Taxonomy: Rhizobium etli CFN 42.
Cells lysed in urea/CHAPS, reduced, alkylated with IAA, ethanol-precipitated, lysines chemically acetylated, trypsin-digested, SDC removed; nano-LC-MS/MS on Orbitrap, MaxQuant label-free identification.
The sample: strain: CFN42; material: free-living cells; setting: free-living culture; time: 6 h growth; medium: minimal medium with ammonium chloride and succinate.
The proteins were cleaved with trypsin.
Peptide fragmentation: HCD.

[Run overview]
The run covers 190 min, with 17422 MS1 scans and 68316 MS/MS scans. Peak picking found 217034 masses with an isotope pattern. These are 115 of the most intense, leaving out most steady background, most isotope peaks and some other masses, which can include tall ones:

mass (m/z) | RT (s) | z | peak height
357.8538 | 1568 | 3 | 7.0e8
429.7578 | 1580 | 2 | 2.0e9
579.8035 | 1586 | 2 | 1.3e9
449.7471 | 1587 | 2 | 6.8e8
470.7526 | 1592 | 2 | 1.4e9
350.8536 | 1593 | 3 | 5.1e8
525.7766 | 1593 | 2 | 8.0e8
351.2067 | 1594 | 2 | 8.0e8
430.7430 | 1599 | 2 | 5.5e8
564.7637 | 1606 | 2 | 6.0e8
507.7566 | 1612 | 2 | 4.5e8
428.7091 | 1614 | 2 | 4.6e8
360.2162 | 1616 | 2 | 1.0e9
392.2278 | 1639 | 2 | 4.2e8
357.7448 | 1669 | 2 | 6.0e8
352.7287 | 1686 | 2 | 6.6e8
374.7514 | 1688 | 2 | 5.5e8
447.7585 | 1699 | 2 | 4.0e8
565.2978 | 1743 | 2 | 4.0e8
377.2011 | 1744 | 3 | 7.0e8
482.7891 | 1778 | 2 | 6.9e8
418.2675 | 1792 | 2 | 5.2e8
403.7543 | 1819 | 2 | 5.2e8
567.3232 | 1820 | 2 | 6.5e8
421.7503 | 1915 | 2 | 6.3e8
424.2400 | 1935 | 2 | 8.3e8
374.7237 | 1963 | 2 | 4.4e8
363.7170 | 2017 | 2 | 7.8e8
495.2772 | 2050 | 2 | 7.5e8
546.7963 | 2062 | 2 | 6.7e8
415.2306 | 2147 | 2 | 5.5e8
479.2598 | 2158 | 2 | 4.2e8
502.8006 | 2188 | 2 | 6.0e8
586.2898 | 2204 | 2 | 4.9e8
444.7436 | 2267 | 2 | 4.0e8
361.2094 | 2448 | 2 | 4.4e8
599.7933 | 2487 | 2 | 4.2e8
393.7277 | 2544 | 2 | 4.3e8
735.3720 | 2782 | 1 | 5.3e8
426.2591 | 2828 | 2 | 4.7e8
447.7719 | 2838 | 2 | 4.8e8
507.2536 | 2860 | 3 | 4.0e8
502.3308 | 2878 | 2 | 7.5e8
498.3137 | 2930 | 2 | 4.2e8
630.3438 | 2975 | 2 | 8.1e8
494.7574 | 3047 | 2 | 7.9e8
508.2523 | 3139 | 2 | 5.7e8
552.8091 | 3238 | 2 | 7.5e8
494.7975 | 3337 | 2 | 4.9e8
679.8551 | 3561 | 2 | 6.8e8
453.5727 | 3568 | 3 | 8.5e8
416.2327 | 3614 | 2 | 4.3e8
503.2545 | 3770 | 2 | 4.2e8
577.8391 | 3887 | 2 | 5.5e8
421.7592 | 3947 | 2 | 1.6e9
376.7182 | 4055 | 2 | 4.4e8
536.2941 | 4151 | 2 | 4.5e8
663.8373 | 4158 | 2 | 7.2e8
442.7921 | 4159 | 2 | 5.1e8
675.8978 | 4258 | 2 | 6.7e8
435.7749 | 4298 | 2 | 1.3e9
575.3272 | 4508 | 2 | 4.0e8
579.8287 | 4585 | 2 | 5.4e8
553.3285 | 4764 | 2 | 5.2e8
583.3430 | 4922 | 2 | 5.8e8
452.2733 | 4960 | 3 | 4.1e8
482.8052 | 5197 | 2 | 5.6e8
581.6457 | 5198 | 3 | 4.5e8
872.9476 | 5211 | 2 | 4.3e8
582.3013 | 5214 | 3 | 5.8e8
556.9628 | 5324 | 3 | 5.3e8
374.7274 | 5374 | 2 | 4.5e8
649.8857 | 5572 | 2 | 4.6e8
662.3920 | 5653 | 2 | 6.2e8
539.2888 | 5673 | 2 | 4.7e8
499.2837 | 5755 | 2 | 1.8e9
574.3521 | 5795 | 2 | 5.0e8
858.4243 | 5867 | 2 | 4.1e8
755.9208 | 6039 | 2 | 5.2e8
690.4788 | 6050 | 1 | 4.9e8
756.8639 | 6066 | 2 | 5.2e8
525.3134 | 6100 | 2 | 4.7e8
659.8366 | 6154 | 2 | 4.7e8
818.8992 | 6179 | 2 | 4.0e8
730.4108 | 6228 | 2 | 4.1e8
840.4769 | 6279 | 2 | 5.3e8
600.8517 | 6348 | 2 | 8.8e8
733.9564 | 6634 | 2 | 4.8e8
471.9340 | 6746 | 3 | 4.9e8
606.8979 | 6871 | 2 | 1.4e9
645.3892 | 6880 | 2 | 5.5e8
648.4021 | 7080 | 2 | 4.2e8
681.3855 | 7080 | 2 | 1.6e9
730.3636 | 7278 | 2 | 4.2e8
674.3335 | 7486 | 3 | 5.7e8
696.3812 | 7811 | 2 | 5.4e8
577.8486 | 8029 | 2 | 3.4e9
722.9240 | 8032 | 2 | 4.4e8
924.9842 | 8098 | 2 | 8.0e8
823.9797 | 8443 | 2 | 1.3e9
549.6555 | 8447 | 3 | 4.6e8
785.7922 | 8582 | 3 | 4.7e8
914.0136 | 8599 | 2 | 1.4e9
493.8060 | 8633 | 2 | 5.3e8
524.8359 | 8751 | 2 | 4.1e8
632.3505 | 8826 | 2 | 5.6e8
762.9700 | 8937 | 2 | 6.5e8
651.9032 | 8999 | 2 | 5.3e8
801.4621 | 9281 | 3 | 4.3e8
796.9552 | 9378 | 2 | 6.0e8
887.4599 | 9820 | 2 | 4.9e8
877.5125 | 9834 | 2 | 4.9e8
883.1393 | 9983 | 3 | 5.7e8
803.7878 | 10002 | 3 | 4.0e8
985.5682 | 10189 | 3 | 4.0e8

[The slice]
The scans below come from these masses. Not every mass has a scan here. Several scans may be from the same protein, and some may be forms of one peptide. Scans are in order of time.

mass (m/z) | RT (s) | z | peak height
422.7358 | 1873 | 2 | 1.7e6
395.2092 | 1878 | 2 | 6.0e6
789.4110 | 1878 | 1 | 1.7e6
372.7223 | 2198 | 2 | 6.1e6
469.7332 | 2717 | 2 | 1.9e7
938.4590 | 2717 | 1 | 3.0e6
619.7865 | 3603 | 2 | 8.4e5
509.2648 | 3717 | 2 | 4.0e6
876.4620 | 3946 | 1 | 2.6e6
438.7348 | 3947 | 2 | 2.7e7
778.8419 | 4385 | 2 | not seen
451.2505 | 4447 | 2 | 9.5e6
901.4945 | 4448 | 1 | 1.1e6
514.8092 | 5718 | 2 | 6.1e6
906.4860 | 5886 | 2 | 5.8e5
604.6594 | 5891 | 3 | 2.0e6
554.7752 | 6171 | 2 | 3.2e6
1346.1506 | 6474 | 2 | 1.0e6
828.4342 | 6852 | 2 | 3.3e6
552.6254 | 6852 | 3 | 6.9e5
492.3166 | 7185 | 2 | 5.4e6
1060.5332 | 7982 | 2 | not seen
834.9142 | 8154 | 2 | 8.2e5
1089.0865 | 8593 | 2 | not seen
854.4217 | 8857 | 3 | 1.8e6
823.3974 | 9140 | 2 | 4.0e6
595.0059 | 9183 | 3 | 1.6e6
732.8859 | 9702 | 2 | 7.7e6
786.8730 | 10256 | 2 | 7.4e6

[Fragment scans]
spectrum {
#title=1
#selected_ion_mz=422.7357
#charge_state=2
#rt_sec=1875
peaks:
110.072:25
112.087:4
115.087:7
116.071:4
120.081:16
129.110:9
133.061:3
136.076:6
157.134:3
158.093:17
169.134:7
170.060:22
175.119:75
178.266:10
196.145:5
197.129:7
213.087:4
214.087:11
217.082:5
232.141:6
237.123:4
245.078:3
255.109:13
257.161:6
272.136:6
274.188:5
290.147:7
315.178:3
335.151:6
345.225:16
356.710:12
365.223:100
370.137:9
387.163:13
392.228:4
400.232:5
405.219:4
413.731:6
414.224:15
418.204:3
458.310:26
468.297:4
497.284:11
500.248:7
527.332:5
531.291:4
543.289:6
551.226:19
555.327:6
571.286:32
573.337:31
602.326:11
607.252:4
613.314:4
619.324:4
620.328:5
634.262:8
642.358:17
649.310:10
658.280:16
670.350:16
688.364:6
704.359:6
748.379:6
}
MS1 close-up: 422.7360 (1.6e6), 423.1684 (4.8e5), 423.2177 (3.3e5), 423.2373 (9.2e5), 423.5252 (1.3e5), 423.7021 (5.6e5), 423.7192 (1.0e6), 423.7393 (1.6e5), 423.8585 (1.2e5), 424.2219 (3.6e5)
Best match: DRDIAVR - 0.99
From: Probable alcohol dehydrogenase protein, glucose-methanol-choline (GMC) family (RHE_PE00280, Q2K0R9)
Annotated peaks:
112.087 → imm R-NH3
158.093 → y1-NH3
175.119 → y1
255.109 → b2-NH3
257.161 → y2-NH3
272.136 → b2
274.188 → y2
345.225 → y3
356.710 → y6-NH3++
365.223 → y6++
370.137 → b3-NH3
387.163 → b3
413.731 → prec-H2O++
414.224 → prec-NH3++
458.310 → y4
500.248 → b4
543.289 → a5
555.327 → y5-H2O
571.286 → b5
573.337 → y5
642.358 → a6
670.350 → b6

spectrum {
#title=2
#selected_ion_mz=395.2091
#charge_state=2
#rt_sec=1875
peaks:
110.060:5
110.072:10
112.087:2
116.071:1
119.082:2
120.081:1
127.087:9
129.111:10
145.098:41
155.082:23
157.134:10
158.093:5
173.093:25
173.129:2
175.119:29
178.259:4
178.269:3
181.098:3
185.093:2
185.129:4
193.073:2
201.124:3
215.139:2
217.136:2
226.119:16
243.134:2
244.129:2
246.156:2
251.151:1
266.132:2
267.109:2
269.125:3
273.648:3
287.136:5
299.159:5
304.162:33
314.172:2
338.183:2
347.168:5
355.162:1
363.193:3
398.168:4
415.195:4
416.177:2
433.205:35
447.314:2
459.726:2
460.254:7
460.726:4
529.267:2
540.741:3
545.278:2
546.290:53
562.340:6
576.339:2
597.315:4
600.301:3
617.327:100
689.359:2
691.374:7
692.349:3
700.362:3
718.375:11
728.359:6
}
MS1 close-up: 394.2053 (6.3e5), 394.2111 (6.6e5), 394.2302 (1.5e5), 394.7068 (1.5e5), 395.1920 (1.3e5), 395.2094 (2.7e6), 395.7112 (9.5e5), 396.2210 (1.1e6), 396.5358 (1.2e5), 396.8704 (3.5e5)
Best match: ATALEER - 0.99
From: Hypothetical conserved protein (RHE_CH03333, Q2K4Z0)
Annotated peaks:
112.087 → imm R-NH3
145.098 → a2
155.082 → b2-H2O
157.134 → int. AL-CO
158.093 → y1-NH3
173.093 → b2
175.119 → y1
185.129 → int. AL
215.139 → int. LE-CO
226.119 → b3-H2O
243.134 → int. LE
244.129 → b3
273.648 → y4++
287.136 → y2-NH3
304.162 → y2
314.172 → int. ALE
415.195 → y3-H2O
416.177 → y3-NH3
433.205 → y3
529.267 → y4-NH3
546.290 → y4
600.301 → y5-NH3
617.327 → y5
700.362 → y6-H2O
718.375 → y6

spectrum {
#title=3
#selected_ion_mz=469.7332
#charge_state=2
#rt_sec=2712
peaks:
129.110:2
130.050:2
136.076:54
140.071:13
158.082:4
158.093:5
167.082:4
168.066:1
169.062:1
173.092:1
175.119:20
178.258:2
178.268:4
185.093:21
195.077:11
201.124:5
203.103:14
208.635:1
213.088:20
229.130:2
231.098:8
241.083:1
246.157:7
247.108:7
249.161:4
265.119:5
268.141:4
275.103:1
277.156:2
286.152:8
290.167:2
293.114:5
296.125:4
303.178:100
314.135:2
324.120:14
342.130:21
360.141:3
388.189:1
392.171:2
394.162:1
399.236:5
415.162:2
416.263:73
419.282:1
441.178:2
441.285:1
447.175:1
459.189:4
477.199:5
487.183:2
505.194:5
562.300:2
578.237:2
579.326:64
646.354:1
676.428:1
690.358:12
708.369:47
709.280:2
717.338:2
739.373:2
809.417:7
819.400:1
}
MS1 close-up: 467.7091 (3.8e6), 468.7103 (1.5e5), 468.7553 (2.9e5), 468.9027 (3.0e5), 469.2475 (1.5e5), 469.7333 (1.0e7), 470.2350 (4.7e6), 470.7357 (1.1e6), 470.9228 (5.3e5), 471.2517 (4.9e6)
Best match: ETEYLGAR - 0.99
From: Tol-Pal system protein TolQ (tolQ, Q2K4L4)
Annotated peaks:
136.076 → imm Y
158.093 → y1-NH3
175.119 → y1
203.103 → a2
208.635 → y4++
213.088 → b2-H2O
229.130 → y2-NH3
231.098 → b2
246.157 → y2
249.161 → int. YL-CO
265.119 → int. EY-CO
275.103 → int. EY-H2O
277.156 → int. YL
286.152 → y3-NH3
290.167 → y5++
293.114 → int. EY
303.178 → y3
342.130 → b3-H2O
360.141 → b3
394.162 → int. TEY
399.236 → y4-NH3
416.263 → y4
505.194 → b4-H2O
562.300 → y5-NH3
579.326 → y5
690.358 → y6-H2O
708.369 → y6
809.417 → y7

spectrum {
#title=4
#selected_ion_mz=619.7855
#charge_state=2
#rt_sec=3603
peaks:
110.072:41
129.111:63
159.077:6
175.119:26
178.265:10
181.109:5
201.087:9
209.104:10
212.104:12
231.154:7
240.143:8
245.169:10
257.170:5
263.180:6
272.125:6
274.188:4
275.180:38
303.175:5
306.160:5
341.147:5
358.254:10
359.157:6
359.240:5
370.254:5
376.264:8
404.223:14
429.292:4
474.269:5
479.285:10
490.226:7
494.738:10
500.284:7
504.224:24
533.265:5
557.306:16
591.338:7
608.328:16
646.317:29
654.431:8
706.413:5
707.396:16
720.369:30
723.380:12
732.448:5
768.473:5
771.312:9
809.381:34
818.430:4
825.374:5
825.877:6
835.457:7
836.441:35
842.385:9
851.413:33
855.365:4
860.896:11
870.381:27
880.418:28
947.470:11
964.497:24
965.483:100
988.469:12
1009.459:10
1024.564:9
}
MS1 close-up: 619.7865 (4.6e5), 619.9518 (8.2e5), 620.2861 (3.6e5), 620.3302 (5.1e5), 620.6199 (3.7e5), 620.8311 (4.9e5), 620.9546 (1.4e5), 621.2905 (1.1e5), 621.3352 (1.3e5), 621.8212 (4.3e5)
Best match: ASAEAYGDDALR - 0.99
From: Hypothetical conserved protein (RHE_CH00348, Q2KDB6)
Annotated peaks:
159.077 → b2
175.119 → y1
212.104 → b3-H2O
341.147 → b4-H2O
359.157 → b4
359.240 → y3
474.269 → y4
646.317 → y6
809.381 → y7
880.418 → y8
1009.459 → y9

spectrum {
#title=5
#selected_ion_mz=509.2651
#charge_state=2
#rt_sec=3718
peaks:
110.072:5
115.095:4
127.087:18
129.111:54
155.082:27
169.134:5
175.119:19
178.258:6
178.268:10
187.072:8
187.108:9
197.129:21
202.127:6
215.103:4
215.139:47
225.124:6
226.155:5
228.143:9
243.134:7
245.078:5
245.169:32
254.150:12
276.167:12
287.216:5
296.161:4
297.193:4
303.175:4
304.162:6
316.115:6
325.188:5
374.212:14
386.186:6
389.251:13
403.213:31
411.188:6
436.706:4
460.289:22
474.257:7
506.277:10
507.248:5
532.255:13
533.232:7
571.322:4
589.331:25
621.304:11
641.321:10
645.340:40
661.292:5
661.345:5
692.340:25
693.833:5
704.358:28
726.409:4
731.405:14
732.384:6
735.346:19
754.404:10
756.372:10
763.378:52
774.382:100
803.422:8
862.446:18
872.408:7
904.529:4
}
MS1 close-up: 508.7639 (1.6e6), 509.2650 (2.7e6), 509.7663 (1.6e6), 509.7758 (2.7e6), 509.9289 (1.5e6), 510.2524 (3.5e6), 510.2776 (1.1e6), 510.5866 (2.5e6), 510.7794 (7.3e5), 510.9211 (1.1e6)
Best match: EIADEALTR - 0.98
From: Holliday junction branch migration complex subunit RuvB (ruvB, Q2K4J8)
Annotated peaks:
175.119 → y1
215.139 → a2
225.124 → b2-H2O
243.134 → b2
276.167 → y2
296.161 → b3-H2O
316.115 → int. ADE
389.251 → y3
411.188 → b4-H2O
460.289 → y4
571.322 → y5-H2O
589.331 → y5
704.358 → y6

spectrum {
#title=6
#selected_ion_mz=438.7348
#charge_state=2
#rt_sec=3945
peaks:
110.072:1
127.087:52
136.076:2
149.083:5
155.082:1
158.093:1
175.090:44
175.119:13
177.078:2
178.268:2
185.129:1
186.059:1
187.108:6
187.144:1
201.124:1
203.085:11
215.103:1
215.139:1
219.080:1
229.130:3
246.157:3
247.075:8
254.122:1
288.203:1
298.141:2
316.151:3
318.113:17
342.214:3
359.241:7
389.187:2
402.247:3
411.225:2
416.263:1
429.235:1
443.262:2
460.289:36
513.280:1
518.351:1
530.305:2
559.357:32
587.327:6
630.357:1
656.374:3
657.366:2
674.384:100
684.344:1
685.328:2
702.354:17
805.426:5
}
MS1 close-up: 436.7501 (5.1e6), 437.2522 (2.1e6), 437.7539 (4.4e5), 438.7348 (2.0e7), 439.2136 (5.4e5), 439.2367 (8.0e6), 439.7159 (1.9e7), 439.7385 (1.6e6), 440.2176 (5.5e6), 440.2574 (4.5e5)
Best match: AMDVTLAR - 0.99
From: Tol-Pal system protein TolQ (tolQ, Q2K4L4)
Annotated peaks:
158.093 → y1-NH3
175.090 → a2
175.119 → y1
185.129 → int. LA
187.108 → int. DV-CO
187.144 → int. TL-CO
201.124 → int. VT
203.085 → b2
215.103 → int. DV
215.139 → int. TL
219.080 → int. MD-CO
229.130 → y2-NH3
246.157 → y2
247.075 → int. MD
298.141 → int. DVT-H2O
316.151 → int. DVT
318.113 → b3
342.214 → y3-NH3
359.241 → y3
429.235 → int. DVTL
443.262 → y4-NH3
460.289 → y4
559.357 → y5
656.374 → y6-H2O
674.384 → y6
684.344 → b7-H2O
702.354 → b7
805.426 → y7

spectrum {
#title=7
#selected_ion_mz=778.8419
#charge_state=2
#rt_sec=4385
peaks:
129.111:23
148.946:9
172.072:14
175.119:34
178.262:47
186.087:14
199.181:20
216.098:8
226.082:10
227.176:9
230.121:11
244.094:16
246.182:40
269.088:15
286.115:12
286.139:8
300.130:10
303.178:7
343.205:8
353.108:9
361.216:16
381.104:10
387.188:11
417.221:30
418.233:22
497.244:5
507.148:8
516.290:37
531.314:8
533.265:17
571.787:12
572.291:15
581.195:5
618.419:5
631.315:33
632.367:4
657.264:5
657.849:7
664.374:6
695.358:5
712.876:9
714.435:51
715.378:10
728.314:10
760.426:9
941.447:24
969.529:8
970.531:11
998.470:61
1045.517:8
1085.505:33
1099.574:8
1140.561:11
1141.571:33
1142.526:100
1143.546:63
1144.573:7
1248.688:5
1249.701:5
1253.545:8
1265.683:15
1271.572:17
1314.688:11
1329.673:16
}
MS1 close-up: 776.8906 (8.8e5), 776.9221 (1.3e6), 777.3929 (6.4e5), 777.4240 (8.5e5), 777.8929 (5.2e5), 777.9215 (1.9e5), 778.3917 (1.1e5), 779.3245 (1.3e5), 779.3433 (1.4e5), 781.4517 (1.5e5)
Best match: GNNEGSGYFDVNQR - 0.99
From: Probable alcohol dehydrogenase protein, glucose-methanol-choline (GMC) family (RHE_PE00280, Q2K0R9)
Annotated peaks:
172.072 → b2
175.119 → y1
269.088 → b3-NH3
286.115 → b3
303.178 → y2
417.221 → y3
516.290 → y4
631.315 → y5
941.447 → y7
998.470 → y8
1085.505 → y9
1142.526 → y10
1271.572 → y11

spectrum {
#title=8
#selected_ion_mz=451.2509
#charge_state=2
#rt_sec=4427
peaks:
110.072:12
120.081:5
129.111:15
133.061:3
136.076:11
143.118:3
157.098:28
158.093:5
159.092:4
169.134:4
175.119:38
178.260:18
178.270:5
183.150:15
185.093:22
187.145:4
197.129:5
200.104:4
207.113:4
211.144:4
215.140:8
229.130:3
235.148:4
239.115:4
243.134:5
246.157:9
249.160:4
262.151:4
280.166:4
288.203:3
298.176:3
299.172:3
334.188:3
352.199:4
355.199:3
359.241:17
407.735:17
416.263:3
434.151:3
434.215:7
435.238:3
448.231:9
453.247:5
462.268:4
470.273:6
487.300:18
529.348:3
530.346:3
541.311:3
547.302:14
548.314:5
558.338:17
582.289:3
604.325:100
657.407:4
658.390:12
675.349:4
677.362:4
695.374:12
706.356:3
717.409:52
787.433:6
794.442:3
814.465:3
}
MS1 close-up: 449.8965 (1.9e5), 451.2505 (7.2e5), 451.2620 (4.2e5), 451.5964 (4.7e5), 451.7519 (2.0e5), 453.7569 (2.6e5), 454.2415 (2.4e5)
Best match: SPIGLQMR - 0.99
From: Tol-Pal system protein TolQ (tolQ, Q2K4L4)
Annotated peaks:
157.098 → a2
158.093 → y1-NH3
175.119 → y1
183.150 → int. PI-CO
185.093 → b2
211.144 → int. PI
280.166 → b3-H2O
298.176 → b3
299.172 → int. GLQ
355.199 → b4
407.735 → y7++
434.215 → y3
547.302 → y4
604.325 → y5
717.409 → y6
814.465 → y7
Further peaks fit a co-eluting peptide: LTHTIEVAQIAR (3+, m/z 451.26): b2 215.140, y2 246.157, b3 352.199, y3 359.241, b4 453.247, y4 487.300, y5 558.338, y6 657.407, b6 695.374, b7 794.442

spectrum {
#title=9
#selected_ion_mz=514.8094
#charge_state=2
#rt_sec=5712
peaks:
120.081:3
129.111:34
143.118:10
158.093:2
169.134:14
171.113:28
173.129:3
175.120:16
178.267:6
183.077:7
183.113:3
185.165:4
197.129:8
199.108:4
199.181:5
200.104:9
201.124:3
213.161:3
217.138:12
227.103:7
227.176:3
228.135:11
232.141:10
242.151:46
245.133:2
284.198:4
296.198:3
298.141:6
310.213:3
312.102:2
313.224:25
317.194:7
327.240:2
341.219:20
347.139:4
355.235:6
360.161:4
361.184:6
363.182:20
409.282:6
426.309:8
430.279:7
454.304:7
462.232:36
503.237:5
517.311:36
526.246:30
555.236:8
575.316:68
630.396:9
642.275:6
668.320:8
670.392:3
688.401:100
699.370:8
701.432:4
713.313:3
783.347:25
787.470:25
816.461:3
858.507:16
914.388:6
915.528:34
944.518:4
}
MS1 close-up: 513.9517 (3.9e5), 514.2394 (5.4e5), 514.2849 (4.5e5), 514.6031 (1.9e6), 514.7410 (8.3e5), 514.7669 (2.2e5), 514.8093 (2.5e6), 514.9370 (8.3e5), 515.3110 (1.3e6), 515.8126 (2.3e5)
Best match: LGAVLLTEGR - 0.99
From: Probable sarcosine oxidase protein (RHE_CH02858, Q2K6B0)
Annotated peaks:
143.118 → a2
158.093 → y1-NH3
171.113 → b2
175.120 → y1
185.165 → int. VL-CO
199.181 → int. LL-CO
213.161 → int. VL
227.176 → int. LL
228.135 → int. GAV
232.141 → y2
242.151 → b3
284.198 → int. AVL
313.224 → a4
341.219 → b4
361.184 → y3
426.309 → a5
454.304 → b5
462.232 → y4
575.316 → y5
670.392 → y6-H2O
688.401 → y6
787.470 → y7
858.507 → y8
915.528 → y9

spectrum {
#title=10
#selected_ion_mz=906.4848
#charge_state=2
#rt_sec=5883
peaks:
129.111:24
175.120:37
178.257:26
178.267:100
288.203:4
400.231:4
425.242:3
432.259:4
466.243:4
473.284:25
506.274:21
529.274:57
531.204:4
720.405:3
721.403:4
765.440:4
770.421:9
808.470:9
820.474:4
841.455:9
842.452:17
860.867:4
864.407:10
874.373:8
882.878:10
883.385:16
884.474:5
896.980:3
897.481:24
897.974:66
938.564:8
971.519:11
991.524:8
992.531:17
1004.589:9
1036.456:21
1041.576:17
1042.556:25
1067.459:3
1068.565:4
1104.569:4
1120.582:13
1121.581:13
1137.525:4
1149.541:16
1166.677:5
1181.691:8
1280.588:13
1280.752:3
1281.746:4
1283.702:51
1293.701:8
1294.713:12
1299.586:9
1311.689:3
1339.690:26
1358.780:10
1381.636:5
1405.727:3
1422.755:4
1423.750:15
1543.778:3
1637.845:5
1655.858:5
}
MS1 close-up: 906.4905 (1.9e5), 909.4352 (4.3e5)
Best match: RLGSDIETVAPAELGQR - 0.90
From: Probable sarcosine oxidase protein (RHE_CH02858, Q2K6B0)
Annotated peaks:
175.120 → y1
473.284 → y4
529.274 → b5
770.421 → y7
841.455 → y8
897.481 → prec-H2O++
897.974 → prec-NH3++
971.519 → b9
1041.576 → y10
1042.556 → b10
1283.702 → y12
1311.689 → a13
1339.690 → b13
1637.845 → b16
1655.858 → y16

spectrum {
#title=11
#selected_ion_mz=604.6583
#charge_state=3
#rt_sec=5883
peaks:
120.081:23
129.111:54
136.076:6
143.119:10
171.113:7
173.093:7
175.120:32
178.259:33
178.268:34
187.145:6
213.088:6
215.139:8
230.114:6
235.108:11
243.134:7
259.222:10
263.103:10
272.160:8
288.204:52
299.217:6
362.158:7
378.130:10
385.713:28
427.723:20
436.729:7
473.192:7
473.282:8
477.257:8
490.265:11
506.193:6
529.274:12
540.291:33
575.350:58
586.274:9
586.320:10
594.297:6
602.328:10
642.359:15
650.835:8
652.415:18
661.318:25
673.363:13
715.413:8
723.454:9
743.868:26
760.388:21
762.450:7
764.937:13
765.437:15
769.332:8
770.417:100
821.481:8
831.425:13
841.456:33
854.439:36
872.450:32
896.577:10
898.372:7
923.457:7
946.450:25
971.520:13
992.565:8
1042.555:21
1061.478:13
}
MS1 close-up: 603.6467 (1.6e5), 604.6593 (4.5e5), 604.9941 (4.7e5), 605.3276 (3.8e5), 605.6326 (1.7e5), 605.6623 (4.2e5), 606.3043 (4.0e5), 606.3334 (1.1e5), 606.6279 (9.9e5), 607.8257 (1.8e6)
Same neutral mass as scan 10, at another charge and at about the same time. The peaks in common include that scan's b5, b9, b10, y1, y4, y7 and y8.
Best match: RLGSDIETVAPAELGQR - 0.99
From: Probable sarcosine oxidase protein (RHE_CH02858, Q2K6B0)
Annotated peaks:
175.120 → y1
272.160 → int. TVA
299.217 → a3
385.713 → y7++
427.723 → b8-H2O++
436.729 → b8++
473.282 → y4
477.257 → b9-H2O++
529.274 → b5
602.328 → y5
642.359 → b6
673.363 → y6
770.417 → y7
841.456 → y8
854.439 → b8-H2O
872.450 → b8
971.520 → b9
1042.555 → b10

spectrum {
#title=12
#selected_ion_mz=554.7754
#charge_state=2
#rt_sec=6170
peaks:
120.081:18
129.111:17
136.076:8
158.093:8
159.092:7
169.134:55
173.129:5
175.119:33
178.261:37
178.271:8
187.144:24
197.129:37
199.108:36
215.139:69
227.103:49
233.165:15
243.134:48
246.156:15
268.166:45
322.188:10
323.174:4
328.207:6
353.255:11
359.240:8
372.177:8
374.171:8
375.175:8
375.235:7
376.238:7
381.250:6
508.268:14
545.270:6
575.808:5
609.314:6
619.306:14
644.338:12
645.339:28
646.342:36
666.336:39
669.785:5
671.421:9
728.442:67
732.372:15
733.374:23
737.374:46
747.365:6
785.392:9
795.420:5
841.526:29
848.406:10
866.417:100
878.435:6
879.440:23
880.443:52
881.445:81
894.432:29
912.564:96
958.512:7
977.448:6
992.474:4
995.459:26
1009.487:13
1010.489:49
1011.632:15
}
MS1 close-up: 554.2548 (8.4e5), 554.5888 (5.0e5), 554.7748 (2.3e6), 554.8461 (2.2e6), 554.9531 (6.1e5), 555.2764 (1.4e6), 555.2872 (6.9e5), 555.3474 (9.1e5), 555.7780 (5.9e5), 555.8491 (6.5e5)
Best match: LEEAGTWFR - 0.99
From: Probable sarcosine oxidase protein (RHE_CH02858, Q2K6B0)
Annotated peaks:
120.081 → imm F
158.093 → y1-NH3
159.092 → imm W
175.119 → y1
215.139 → a2
243.134 → b2
322.188 → y2
372.177 → b3
508.268 → y3
609.314 → y4
666.336 → y5
737.374 → y6
848.406 → y7-H2O
866.417 → y7
977.448 → y8-H2O
995.459 → y8

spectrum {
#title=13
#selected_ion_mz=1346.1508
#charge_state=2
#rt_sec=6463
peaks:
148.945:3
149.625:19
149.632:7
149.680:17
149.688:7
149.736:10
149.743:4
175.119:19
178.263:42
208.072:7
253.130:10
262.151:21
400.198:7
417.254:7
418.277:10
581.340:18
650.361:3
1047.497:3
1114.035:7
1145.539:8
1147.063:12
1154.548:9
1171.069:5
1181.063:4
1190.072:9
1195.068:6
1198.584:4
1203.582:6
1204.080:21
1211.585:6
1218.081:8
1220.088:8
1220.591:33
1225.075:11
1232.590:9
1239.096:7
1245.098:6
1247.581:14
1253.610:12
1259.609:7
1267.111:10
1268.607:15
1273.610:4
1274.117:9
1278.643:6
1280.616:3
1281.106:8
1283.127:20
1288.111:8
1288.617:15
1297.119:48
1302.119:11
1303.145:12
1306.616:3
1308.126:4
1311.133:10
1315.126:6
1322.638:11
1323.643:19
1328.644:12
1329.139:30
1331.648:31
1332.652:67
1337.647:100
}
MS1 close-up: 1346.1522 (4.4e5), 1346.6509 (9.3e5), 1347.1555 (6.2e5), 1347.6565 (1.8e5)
Best match: no reliable match

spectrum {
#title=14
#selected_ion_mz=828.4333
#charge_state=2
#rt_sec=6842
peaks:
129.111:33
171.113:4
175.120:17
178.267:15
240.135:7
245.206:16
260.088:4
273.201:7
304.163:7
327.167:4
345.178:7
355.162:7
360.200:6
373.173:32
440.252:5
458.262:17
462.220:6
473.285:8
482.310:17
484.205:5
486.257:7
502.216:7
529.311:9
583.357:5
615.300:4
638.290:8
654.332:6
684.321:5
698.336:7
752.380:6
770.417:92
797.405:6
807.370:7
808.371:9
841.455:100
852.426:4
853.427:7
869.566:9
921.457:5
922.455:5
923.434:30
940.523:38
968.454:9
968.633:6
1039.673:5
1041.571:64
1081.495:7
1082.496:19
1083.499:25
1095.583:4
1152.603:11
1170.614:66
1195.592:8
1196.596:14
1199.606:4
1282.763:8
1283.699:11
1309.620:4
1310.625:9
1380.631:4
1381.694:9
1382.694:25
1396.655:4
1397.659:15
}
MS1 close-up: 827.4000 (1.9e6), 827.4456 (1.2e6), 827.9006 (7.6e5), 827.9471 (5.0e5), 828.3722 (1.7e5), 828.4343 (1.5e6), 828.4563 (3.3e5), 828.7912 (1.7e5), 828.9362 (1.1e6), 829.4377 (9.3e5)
Relative to scan 11, this peptide measures about 156.10 Da lighter. The peaks in common include that scan's y1, y4, y7 and y8. Moved by the same mass: that scan's b5 to 373.173 (b4 here), b6 to 486.257 (b5 here).
Best match: LGSDIETVAPAELGQR - 0.99
From: Probable sarcosine oxidase protein (RHE_CH02858, Q2K6B0)
Annotated peaks:
171.113 → b2
175.120 → y1
240.135 → b3-H2O
260.088 → int. GSD
355.162 → b4-H2O
360.200 → y3
373.173 → b4
458.262 → a5
473.285 → y4
486.257 → b5
615.300 → b6
698.336 → b7-H2O
770.417 → y7
797.405 → b8-H2O
841.455 → y8
940.523 → y9
1041.571 → y10
1152.603 → y11-H2O
1170.614 → y11
1283.699 → y12
1381.694 → y13-NH3
Further peaks fit a co-eluting peptide: GTVSNLNDTISNFDR (2+, m/z 826.90): b4 345.178, y5 638.290, y7 852.426, y9 1081.495

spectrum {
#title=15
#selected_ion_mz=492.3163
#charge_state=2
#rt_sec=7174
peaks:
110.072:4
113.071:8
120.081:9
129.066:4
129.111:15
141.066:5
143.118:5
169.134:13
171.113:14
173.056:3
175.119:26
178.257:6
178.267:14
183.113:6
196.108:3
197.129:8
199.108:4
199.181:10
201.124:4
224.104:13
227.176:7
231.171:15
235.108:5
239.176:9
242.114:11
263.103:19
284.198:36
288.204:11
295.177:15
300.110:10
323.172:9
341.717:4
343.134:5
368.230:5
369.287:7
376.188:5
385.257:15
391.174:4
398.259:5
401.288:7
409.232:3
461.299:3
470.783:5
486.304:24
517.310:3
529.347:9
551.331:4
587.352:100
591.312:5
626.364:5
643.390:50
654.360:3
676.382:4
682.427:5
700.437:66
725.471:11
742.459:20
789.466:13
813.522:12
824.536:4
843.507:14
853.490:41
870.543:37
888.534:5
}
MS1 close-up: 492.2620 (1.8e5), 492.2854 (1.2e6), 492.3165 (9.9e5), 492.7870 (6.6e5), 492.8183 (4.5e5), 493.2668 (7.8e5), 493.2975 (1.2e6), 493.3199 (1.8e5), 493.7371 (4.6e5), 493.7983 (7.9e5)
Best match: LGLLTTPLR - 0.99
From: Holliday junction branch migration complex subunit RuvB (ruvB, Q2K4J8)
Annotated peaks:
143.118 → a2
171.113 → b2
175.119 → y1
199.108 → int. TP
199.181 → int. LL-CO
227.176 → int. LL
284.198 → b3
288.204 → y2
341.717 → y6-H2O++
368.230 → y3-NH3
385.257 → y3
398.259 → y7-H2O++
486.304 → y4
587.352 → y5
682.427 → y6-H2O
700.437 → y6
813.522 → y7
870.543 → y8

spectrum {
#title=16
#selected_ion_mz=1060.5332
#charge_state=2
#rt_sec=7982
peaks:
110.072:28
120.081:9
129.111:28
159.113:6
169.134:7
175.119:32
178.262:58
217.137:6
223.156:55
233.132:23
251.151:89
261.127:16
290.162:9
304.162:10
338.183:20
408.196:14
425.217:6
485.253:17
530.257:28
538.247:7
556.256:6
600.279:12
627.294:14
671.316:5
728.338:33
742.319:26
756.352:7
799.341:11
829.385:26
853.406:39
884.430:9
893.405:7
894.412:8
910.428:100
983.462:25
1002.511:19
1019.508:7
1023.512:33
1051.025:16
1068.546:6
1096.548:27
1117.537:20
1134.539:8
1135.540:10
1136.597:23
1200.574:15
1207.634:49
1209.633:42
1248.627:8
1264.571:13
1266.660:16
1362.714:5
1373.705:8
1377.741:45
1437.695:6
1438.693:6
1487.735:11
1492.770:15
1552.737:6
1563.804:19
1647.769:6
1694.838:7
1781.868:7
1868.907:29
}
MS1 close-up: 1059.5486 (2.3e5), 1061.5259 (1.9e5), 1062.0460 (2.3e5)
Best match: HLSSMADGIALIGPPEPEER at M+1 - 0.99
From: Probable sarcosine oxidase protein (RHE_CH02858, Q2K6B0)
Annotated peaks:
110.072 → imm H
175.119 → y1
223.156 → a2
251.151 → b2
304.162 → y2
338.183 → b3
425.217 → b4
530.257 → y4
538.247 → b5-H2O
556.256 → b5
627.294 → b6
742.319 → b7
756.352 → y6
799.341 → b8
853.406 → y7
893.405 → y8-NH3
894.412 → b9-H2O
910.428 → y8
983.462 → b10
1023.512 → y9
1051.025 → prec-H2O++
1068.546 → a11
1096.548 → b11
1136.597 → y10
1207.634 → y11
1209.633 → b12
1266.660 → b13
1377.741 → y13
1492.770 → y14
1563.804 → y15
1694.838 → y16
1781.868 → y17
1868.907 → y18

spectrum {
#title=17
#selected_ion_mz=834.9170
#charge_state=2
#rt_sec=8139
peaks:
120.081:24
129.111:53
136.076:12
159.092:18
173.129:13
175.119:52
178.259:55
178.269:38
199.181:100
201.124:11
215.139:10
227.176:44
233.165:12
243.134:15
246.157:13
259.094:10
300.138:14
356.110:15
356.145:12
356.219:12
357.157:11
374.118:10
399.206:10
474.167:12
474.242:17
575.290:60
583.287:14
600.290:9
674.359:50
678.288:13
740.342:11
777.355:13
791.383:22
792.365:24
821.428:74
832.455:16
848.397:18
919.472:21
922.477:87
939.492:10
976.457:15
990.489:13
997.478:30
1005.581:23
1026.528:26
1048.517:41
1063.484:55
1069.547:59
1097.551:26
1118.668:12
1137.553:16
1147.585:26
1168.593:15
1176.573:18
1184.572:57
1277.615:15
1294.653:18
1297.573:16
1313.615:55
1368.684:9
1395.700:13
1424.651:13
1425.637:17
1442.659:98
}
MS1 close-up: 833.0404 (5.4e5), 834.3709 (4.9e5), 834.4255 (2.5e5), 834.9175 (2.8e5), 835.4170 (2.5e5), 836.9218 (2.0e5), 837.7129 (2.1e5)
Best match: IIEEDFTFVTNNAR - 0.99
From: Hypothetical conserved protein (RHE_PA00163, Q2K2P9)
Annotated peaks:
120.081 → imm F
173.129 → int. VT-CO
175.119 → y1
199.181 → a2
201.124 → int. VT
215.139 → int. IE-CO
227.176 → b2
243.134 → int. IE
246.157 → y2
259.094 → int. EE
356.110 → int. EED-H2O
356.219 → b3
374.118 → int. EED
474.242 → y4
575.290 → y5
600.290 → b5
674.359 → y6
821.428 → y7
922.477 → y8
1069.547 → y9
1184.572 → y10
1313.615 → y11
1424.651 → y12-H2O
1425.637 → y12-NH3
1442.659 → y12

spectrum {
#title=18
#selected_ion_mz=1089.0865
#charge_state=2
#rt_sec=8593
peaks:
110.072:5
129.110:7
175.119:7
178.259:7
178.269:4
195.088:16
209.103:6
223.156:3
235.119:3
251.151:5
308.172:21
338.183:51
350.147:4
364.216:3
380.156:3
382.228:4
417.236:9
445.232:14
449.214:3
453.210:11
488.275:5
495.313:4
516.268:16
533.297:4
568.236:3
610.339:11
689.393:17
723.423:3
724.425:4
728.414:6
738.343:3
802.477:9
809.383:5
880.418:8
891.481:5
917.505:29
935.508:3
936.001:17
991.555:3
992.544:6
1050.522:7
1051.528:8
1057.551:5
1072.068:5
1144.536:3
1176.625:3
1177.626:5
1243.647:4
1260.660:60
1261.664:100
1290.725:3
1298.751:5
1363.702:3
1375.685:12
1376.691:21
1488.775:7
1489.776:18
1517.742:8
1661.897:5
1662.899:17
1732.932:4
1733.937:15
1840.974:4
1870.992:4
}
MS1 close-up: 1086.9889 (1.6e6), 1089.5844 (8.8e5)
Best match: unknown

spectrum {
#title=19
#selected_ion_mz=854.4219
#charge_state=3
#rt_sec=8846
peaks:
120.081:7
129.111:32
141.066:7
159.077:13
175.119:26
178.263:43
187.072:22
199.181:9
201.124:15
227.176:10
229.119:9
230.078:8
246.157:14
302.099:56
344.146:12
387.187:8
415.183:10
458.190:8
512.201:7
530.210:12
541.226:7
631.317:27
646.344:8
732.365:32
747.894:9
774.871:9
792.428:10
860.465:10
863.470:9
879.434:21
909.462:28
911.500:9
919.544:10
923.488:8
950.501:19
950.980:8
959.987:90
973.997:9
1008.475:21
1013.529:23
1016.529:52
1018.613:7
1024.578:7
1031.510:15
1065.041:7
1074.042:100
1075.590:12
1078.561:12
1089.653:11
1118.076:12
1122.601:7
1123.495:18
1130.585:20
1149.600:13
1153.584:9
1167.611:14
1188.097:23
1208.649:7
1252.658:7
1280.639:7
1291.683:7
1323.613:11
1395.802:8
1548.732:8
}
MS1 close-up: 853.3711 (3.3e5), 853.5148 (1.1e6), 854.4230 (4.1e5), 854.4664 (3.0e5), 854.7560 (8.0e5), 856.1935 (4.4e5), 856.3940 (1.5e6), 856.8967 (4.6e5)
Best match: GEDLDITLRPQSLDEFTGQAEAR - 0.99
From: Holliday junction branch migration complex subunit RuvB (ruvB, Q2K4J8)
Annotated peaks:
120.081 → imm F
159.077 → a2
175.119 → y1
187.072 → b2
201.124 → int. SL
229.119 → int. DL
246.157 → y2
302.099 → b3
344.146 → int. DLD
387.187 → a4
415.183 → b4
512.201 → b5-H2O
530.210 → b5
631.317 → y6
732.365 → y7
774.871 → y14++
879.434 → y8
909.462 → y16++
950.980 → y17-H2O++
959.987 → y17++
1008.475 → y9
1013.529 → b9
1016.529 → y18++
1065.041 → y19-H2O++
1074.042 → y19++
1123.495 → y10
1130.585 → y20++
1188.097 → y21++
1323.613 → y12
1548.732 → y14

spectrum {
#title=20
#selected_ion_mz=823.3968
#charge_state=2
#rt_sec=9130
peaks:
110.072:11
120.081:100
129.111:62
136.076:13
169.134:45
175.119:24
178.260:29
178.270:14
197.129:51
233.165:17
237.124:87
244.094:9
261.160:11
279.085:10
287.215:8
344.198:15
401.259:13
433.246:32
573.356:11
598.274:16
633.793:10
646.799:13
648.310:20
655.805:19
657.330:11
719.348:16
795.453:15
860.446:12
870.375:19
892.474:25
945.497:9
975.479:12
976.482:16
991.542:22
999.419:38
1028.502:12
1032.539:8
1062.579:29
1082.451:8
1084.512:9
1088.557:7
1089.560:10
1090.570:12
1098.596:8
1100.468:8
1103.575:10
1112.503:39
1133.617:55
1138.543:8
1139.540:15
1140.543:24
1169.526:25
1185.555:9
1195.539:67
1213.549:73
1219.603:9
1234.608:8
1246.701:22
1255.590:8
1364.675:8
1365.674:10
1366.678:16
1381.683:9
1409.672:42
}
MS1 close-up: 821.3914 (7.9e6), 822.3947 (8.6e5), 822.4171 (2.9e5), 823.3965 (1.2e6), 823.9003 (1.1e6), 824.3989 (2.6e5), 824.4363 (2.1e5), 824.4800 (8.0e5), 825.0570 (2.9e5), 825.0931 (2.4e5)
Best match: LGNEDFGHELTPVFA - 0.90
From: Probable sarcosine oxidase protein (RHE_CH02858, Q2K6B0)
Annotated peaks:
110.072 → imm H
120.081 → imm F
237.124 → y2
344.198 → int. PVF
433.246 → y4
598.274 → b11-H2O++
646.799 → b12-H2O++
655.805 → b12++
870.375 → b8
999.419 → b9
1084.512 → a10
1112.503 → b10
1185.555 → a11
1195.539 → b11-H2O
1213.549 → b11
1381.683 → a13
1409.672 → b13

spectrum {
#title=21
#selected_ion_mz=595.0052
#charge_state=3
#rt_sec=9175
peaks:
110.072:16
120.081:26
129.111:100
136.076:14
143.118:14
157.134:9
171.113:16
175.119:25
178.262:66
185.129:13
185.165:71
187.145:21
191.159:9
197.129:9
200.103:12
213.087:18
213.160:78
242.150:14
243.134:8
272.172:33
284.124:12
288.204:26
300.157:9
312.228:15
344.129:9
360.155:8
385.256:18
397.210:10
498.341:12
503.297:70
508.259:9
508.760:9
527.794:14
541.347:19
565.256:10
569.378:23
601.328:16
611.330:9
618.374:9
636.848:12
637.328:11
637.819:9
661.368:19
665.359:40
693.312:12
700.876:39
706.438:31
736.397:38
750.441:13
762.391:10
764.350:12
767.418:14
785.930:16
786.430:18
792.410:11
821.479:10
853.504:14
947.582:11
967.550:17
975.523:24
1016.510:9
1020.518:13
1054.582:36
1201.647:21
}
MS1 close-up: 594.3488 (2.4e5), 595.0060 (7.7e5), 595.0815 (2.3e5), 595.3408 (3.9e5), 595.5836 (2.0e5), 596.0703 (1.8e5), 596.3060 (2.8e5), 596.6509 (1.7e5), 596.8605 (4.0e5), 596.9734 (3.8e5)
Best match: VLVAAGAFSNFHALLPR - 0.99
From: Probable sarcosine oxidase protein (RHE_CH02858, Q2K6B0)
Annotated peaks:
110.072 → imm H
120.081 → imm F
143.118 → int. VA-CO
157.134 → int. AL-CO
171.113 → int. VA
175.119 → y1
185.129 → int. AL
185.165 → a2
200.103 → int. AAG
213.160 → b2
242.150 → int. VAA
272.172 → y2
312.228 → b3
385.256 → y3
498.341 → y4
527.794 → y9++
569.378 → y5
601.328 → y10++
636.848 → y11++
665.359 → y12++
700.876 → y13++
706.438 → y6
736.397 → y14++
785.930 → y15++
786.430 → y15++ isotope
853.504 → y7
967.550 → y8
1054.582 → y9
1201.647 → y10

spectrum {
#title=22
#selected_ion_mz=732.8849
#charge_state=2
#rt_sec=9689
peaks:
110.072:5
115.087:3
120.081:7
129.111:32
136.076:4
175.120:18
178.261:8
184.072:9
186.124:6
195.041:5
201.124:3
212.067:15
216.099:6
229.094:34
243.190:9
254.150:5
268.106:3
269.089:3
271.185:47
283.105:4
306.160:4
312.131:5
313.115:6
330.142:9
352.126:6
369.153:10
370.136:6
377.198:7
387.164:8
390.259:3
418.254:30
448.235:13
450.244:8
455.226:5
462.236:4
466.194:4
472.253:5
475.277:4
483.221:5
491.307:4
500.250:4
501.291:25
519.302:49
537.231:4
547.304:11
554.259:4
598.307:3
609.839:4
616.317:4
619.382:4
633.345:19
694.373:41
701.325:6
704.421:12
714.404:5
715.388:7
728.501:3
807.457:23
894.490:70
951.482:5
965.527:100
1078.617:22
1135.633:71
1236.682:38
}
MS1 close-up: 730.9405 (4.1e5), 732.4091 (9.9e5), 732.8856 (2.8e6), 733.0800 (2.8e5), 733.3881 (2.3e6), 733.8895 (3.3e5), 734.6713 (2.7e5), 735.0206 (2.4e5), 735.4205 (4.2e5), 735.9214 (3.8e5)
Best match: NNTGLASIFVAAMR - 0.99
From: Tol-Pal system protein TolQ (tolQ, Q2K4L4)
Annotated peaks:
120.081 → imm F
175.120 → y1
201.124 → int. SI
212.067 → b2-NH3
216.099 → int. NT
229.094 → b2
306.160 → y2
312.131 → b3-H2O
313.115 → b3-NH3
330.142 → b3
369.153 → b4-H2O
370.136 → b4-NH3
377.198 → y3
387.164 → b4
448.235 → y4
472.253 → a5
483.221 → b5-NH3
500.250 → b5
547.304 → y5
554.259 → b6-NH3
609.839 → y12-H2O++
694.373 → y6
807.457 → y7
894.490 → y8
965.527 → y9
1078.617 → y10
1135.633 → y11
1236.682 → y12

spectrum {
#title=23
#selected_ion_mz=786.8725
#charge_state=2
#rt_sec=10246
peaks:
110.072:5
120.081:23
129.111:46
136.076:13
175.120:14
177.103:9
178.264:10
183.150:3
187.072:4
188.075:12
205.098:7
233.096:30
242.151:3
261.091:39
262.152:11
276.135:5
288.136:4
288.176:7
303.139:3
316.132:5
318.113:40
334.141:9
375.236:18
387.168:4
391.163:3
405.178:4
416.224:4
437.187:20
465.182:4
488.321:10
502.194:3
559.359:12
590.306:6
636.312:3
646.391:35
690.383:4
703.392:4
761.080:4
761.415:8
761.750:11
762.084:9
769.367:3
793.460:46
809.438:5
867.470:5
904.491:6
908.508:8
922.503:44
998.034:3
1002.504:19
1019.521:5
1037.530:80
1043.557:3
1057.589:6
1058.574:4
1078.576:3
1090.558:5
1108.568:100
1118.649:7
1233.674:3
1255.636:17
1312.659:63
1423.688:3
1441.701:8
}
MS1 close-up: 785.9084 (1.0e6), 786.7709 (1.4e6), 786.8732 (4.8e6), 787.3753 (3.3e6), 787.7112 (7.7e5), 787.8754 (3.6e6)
Best match: MEGFADEFSAILSR - 0.99
From: Tol-Pal system protein TolQ (tolQ, Q2K4L4)
Annotated peaks:
120.081 → imm F
175.120 → y1
177.103 → int. GF-CO
187.072 → int. EG
205.098 → int. GF
233.096 → a2
261.091 → b2
262.152 → y2
276.135 → int. GFA
316.132 → int. EGF-H2O
318.113 → b3
334.141 → int. EGF
375.236 → y3
391.163 → int. GFAD
405.178 → int. EGFA
437.187 → a4
465.182 → b4
488.321 → y4
559.359 → y5
646.391 → y6
793.460 → y7
904.491 → y8-H2O
922.503 → y8
1019.521 → y9-H2O
1037.530 → y9
1090.558 → y10-H2O
1108.568 → y10
1255.636 → y11
1312.659 → y12
1423.688 → y13-H2O
1441.701 → y13

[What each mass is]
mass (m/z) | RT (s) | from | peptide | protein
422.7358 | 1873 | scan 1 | DRDIAVR | Probable alcohol dehydrogenase protein, glucose-methanol-choline (GMC) family (Q2K0R9)
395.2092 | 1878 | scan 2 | ATALEER | Hypothetical conserved protein (Q2K4Z0)
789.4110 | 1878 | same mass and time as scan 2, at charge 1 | ATALEER | Hypothetical conserved protein (Q2K4Z0)
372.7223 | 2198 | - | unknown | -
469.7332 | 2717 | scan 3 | ETEYLGAR | tolQ
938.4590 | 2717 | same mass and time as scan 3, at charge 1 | ETEYLGAR | tolQ
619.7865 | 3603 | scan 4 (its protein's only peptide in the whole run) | ASAEAYGDDALR | Hypothetical conserved protein (Q2KDB6) (rests on one peptide)
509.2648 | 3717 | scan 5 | EIADEALTR | ruvB
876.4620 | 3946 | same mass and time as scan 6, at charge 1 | AMDVTLAR | tolQ
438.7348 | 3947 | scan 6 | AMDVTLAR | tolQ
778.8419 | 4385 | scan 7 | GNNEGSGYFDVNQR | Probable alcohol dehydrogenase protein, glucose-methanol-choline (GMC) family (Q2K0R9)
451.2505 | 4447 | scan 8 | SPIGLQMR | tolQ
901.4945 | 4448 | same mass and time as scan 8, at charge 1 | SPIGLQMR | tolQ
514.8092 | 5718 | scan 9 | LGAVLLTEGR | Probable sarcosine oxidase protein (Q2K6B0)
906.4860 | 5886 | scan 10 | RLGSDIETVAPAELGQR | Probable sarcosine oxidase protein (Q2K6B0)
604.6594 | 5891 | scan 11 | RLGSDIETVAPAELGQR | Probable sarcosine oxidase protein (Q2K6B0)
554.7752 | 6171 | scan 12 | LEEAGTWFR | Probable sarcosine oxidase protein (Q2K6B0)
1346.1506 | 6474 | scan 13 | unknown | -
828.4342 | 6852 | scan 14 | LGSDIETVAPAELGQR | Probable sarcosine oxidase protein (Q2K6B0)
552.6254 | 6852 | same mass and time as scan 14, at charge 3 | LGSDIETVAPAELGQR | Probable sarcosine oxidase protein (Q2K6B0)
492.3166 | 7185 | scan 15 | LGLLTTPLR | ruvB
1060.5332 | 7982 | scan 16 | HLSSMADGIALIGPPEPEER at M+1 | Probable sarcosine oxidase protein (Q2K6B0)
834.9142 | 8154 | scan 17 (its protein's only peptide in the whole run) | IIEEDFTFVTNNAR | Hypothetical conserved protein (Q2K2P9) (rests on one peptide)
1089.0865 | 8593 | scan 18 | unknown | -
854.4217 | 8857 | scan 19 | GEDLDITLRPQSLDEFTGQAEAR | ruvB
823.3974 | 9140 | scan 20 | LGNEDFGHELTPVFA | Probable sarcosine oxidase protein (Q2K6B0)
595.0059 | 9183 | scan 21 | VLVAAGAFSNFHALLPR | Probable sarcosine oxidase protein (Q2K6B0)
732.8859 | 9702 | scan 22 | NNTGLASIFVAAMR | tolQ
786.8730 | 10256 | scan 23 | MEGFADEFSAILSR | tolQ

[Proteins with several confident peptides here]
- Scans 1 and 7: 2 peptides of Probable alcohol dehydrogenase protein, glucose-methanol-choline (GMC) family (RHE_PE00280, Q2K0R9). These scans cover residues 176-189 and 415-421 of its 531 residues.
- Scans 3, 6, 8, 22 and 23: 5 peptides of Tol-Pal system protein TolQ (tolQ, Q2K4L4). These scans cover residues 82-95, 107-114, 118-133 and 213-226 of its 239 residues.
- Scans 5, 15 and 19: 3 peptides of Holliday junction branch migration complex subunit RuvB (ruvB, Q2K4J8). These scans cover residues 14-36, 162-170 and 243-251 of its 346 residues.
- Scans 9, 10, 11, 12, 14, 16, 20 and 21: 7 peptides of Probable sarcosine oxidase protein (RHE_CH02858, Q2K6B0). These scans cover residues 8-27, 104-120, 191-207, 277-285 and 357-381 of its 381 residues.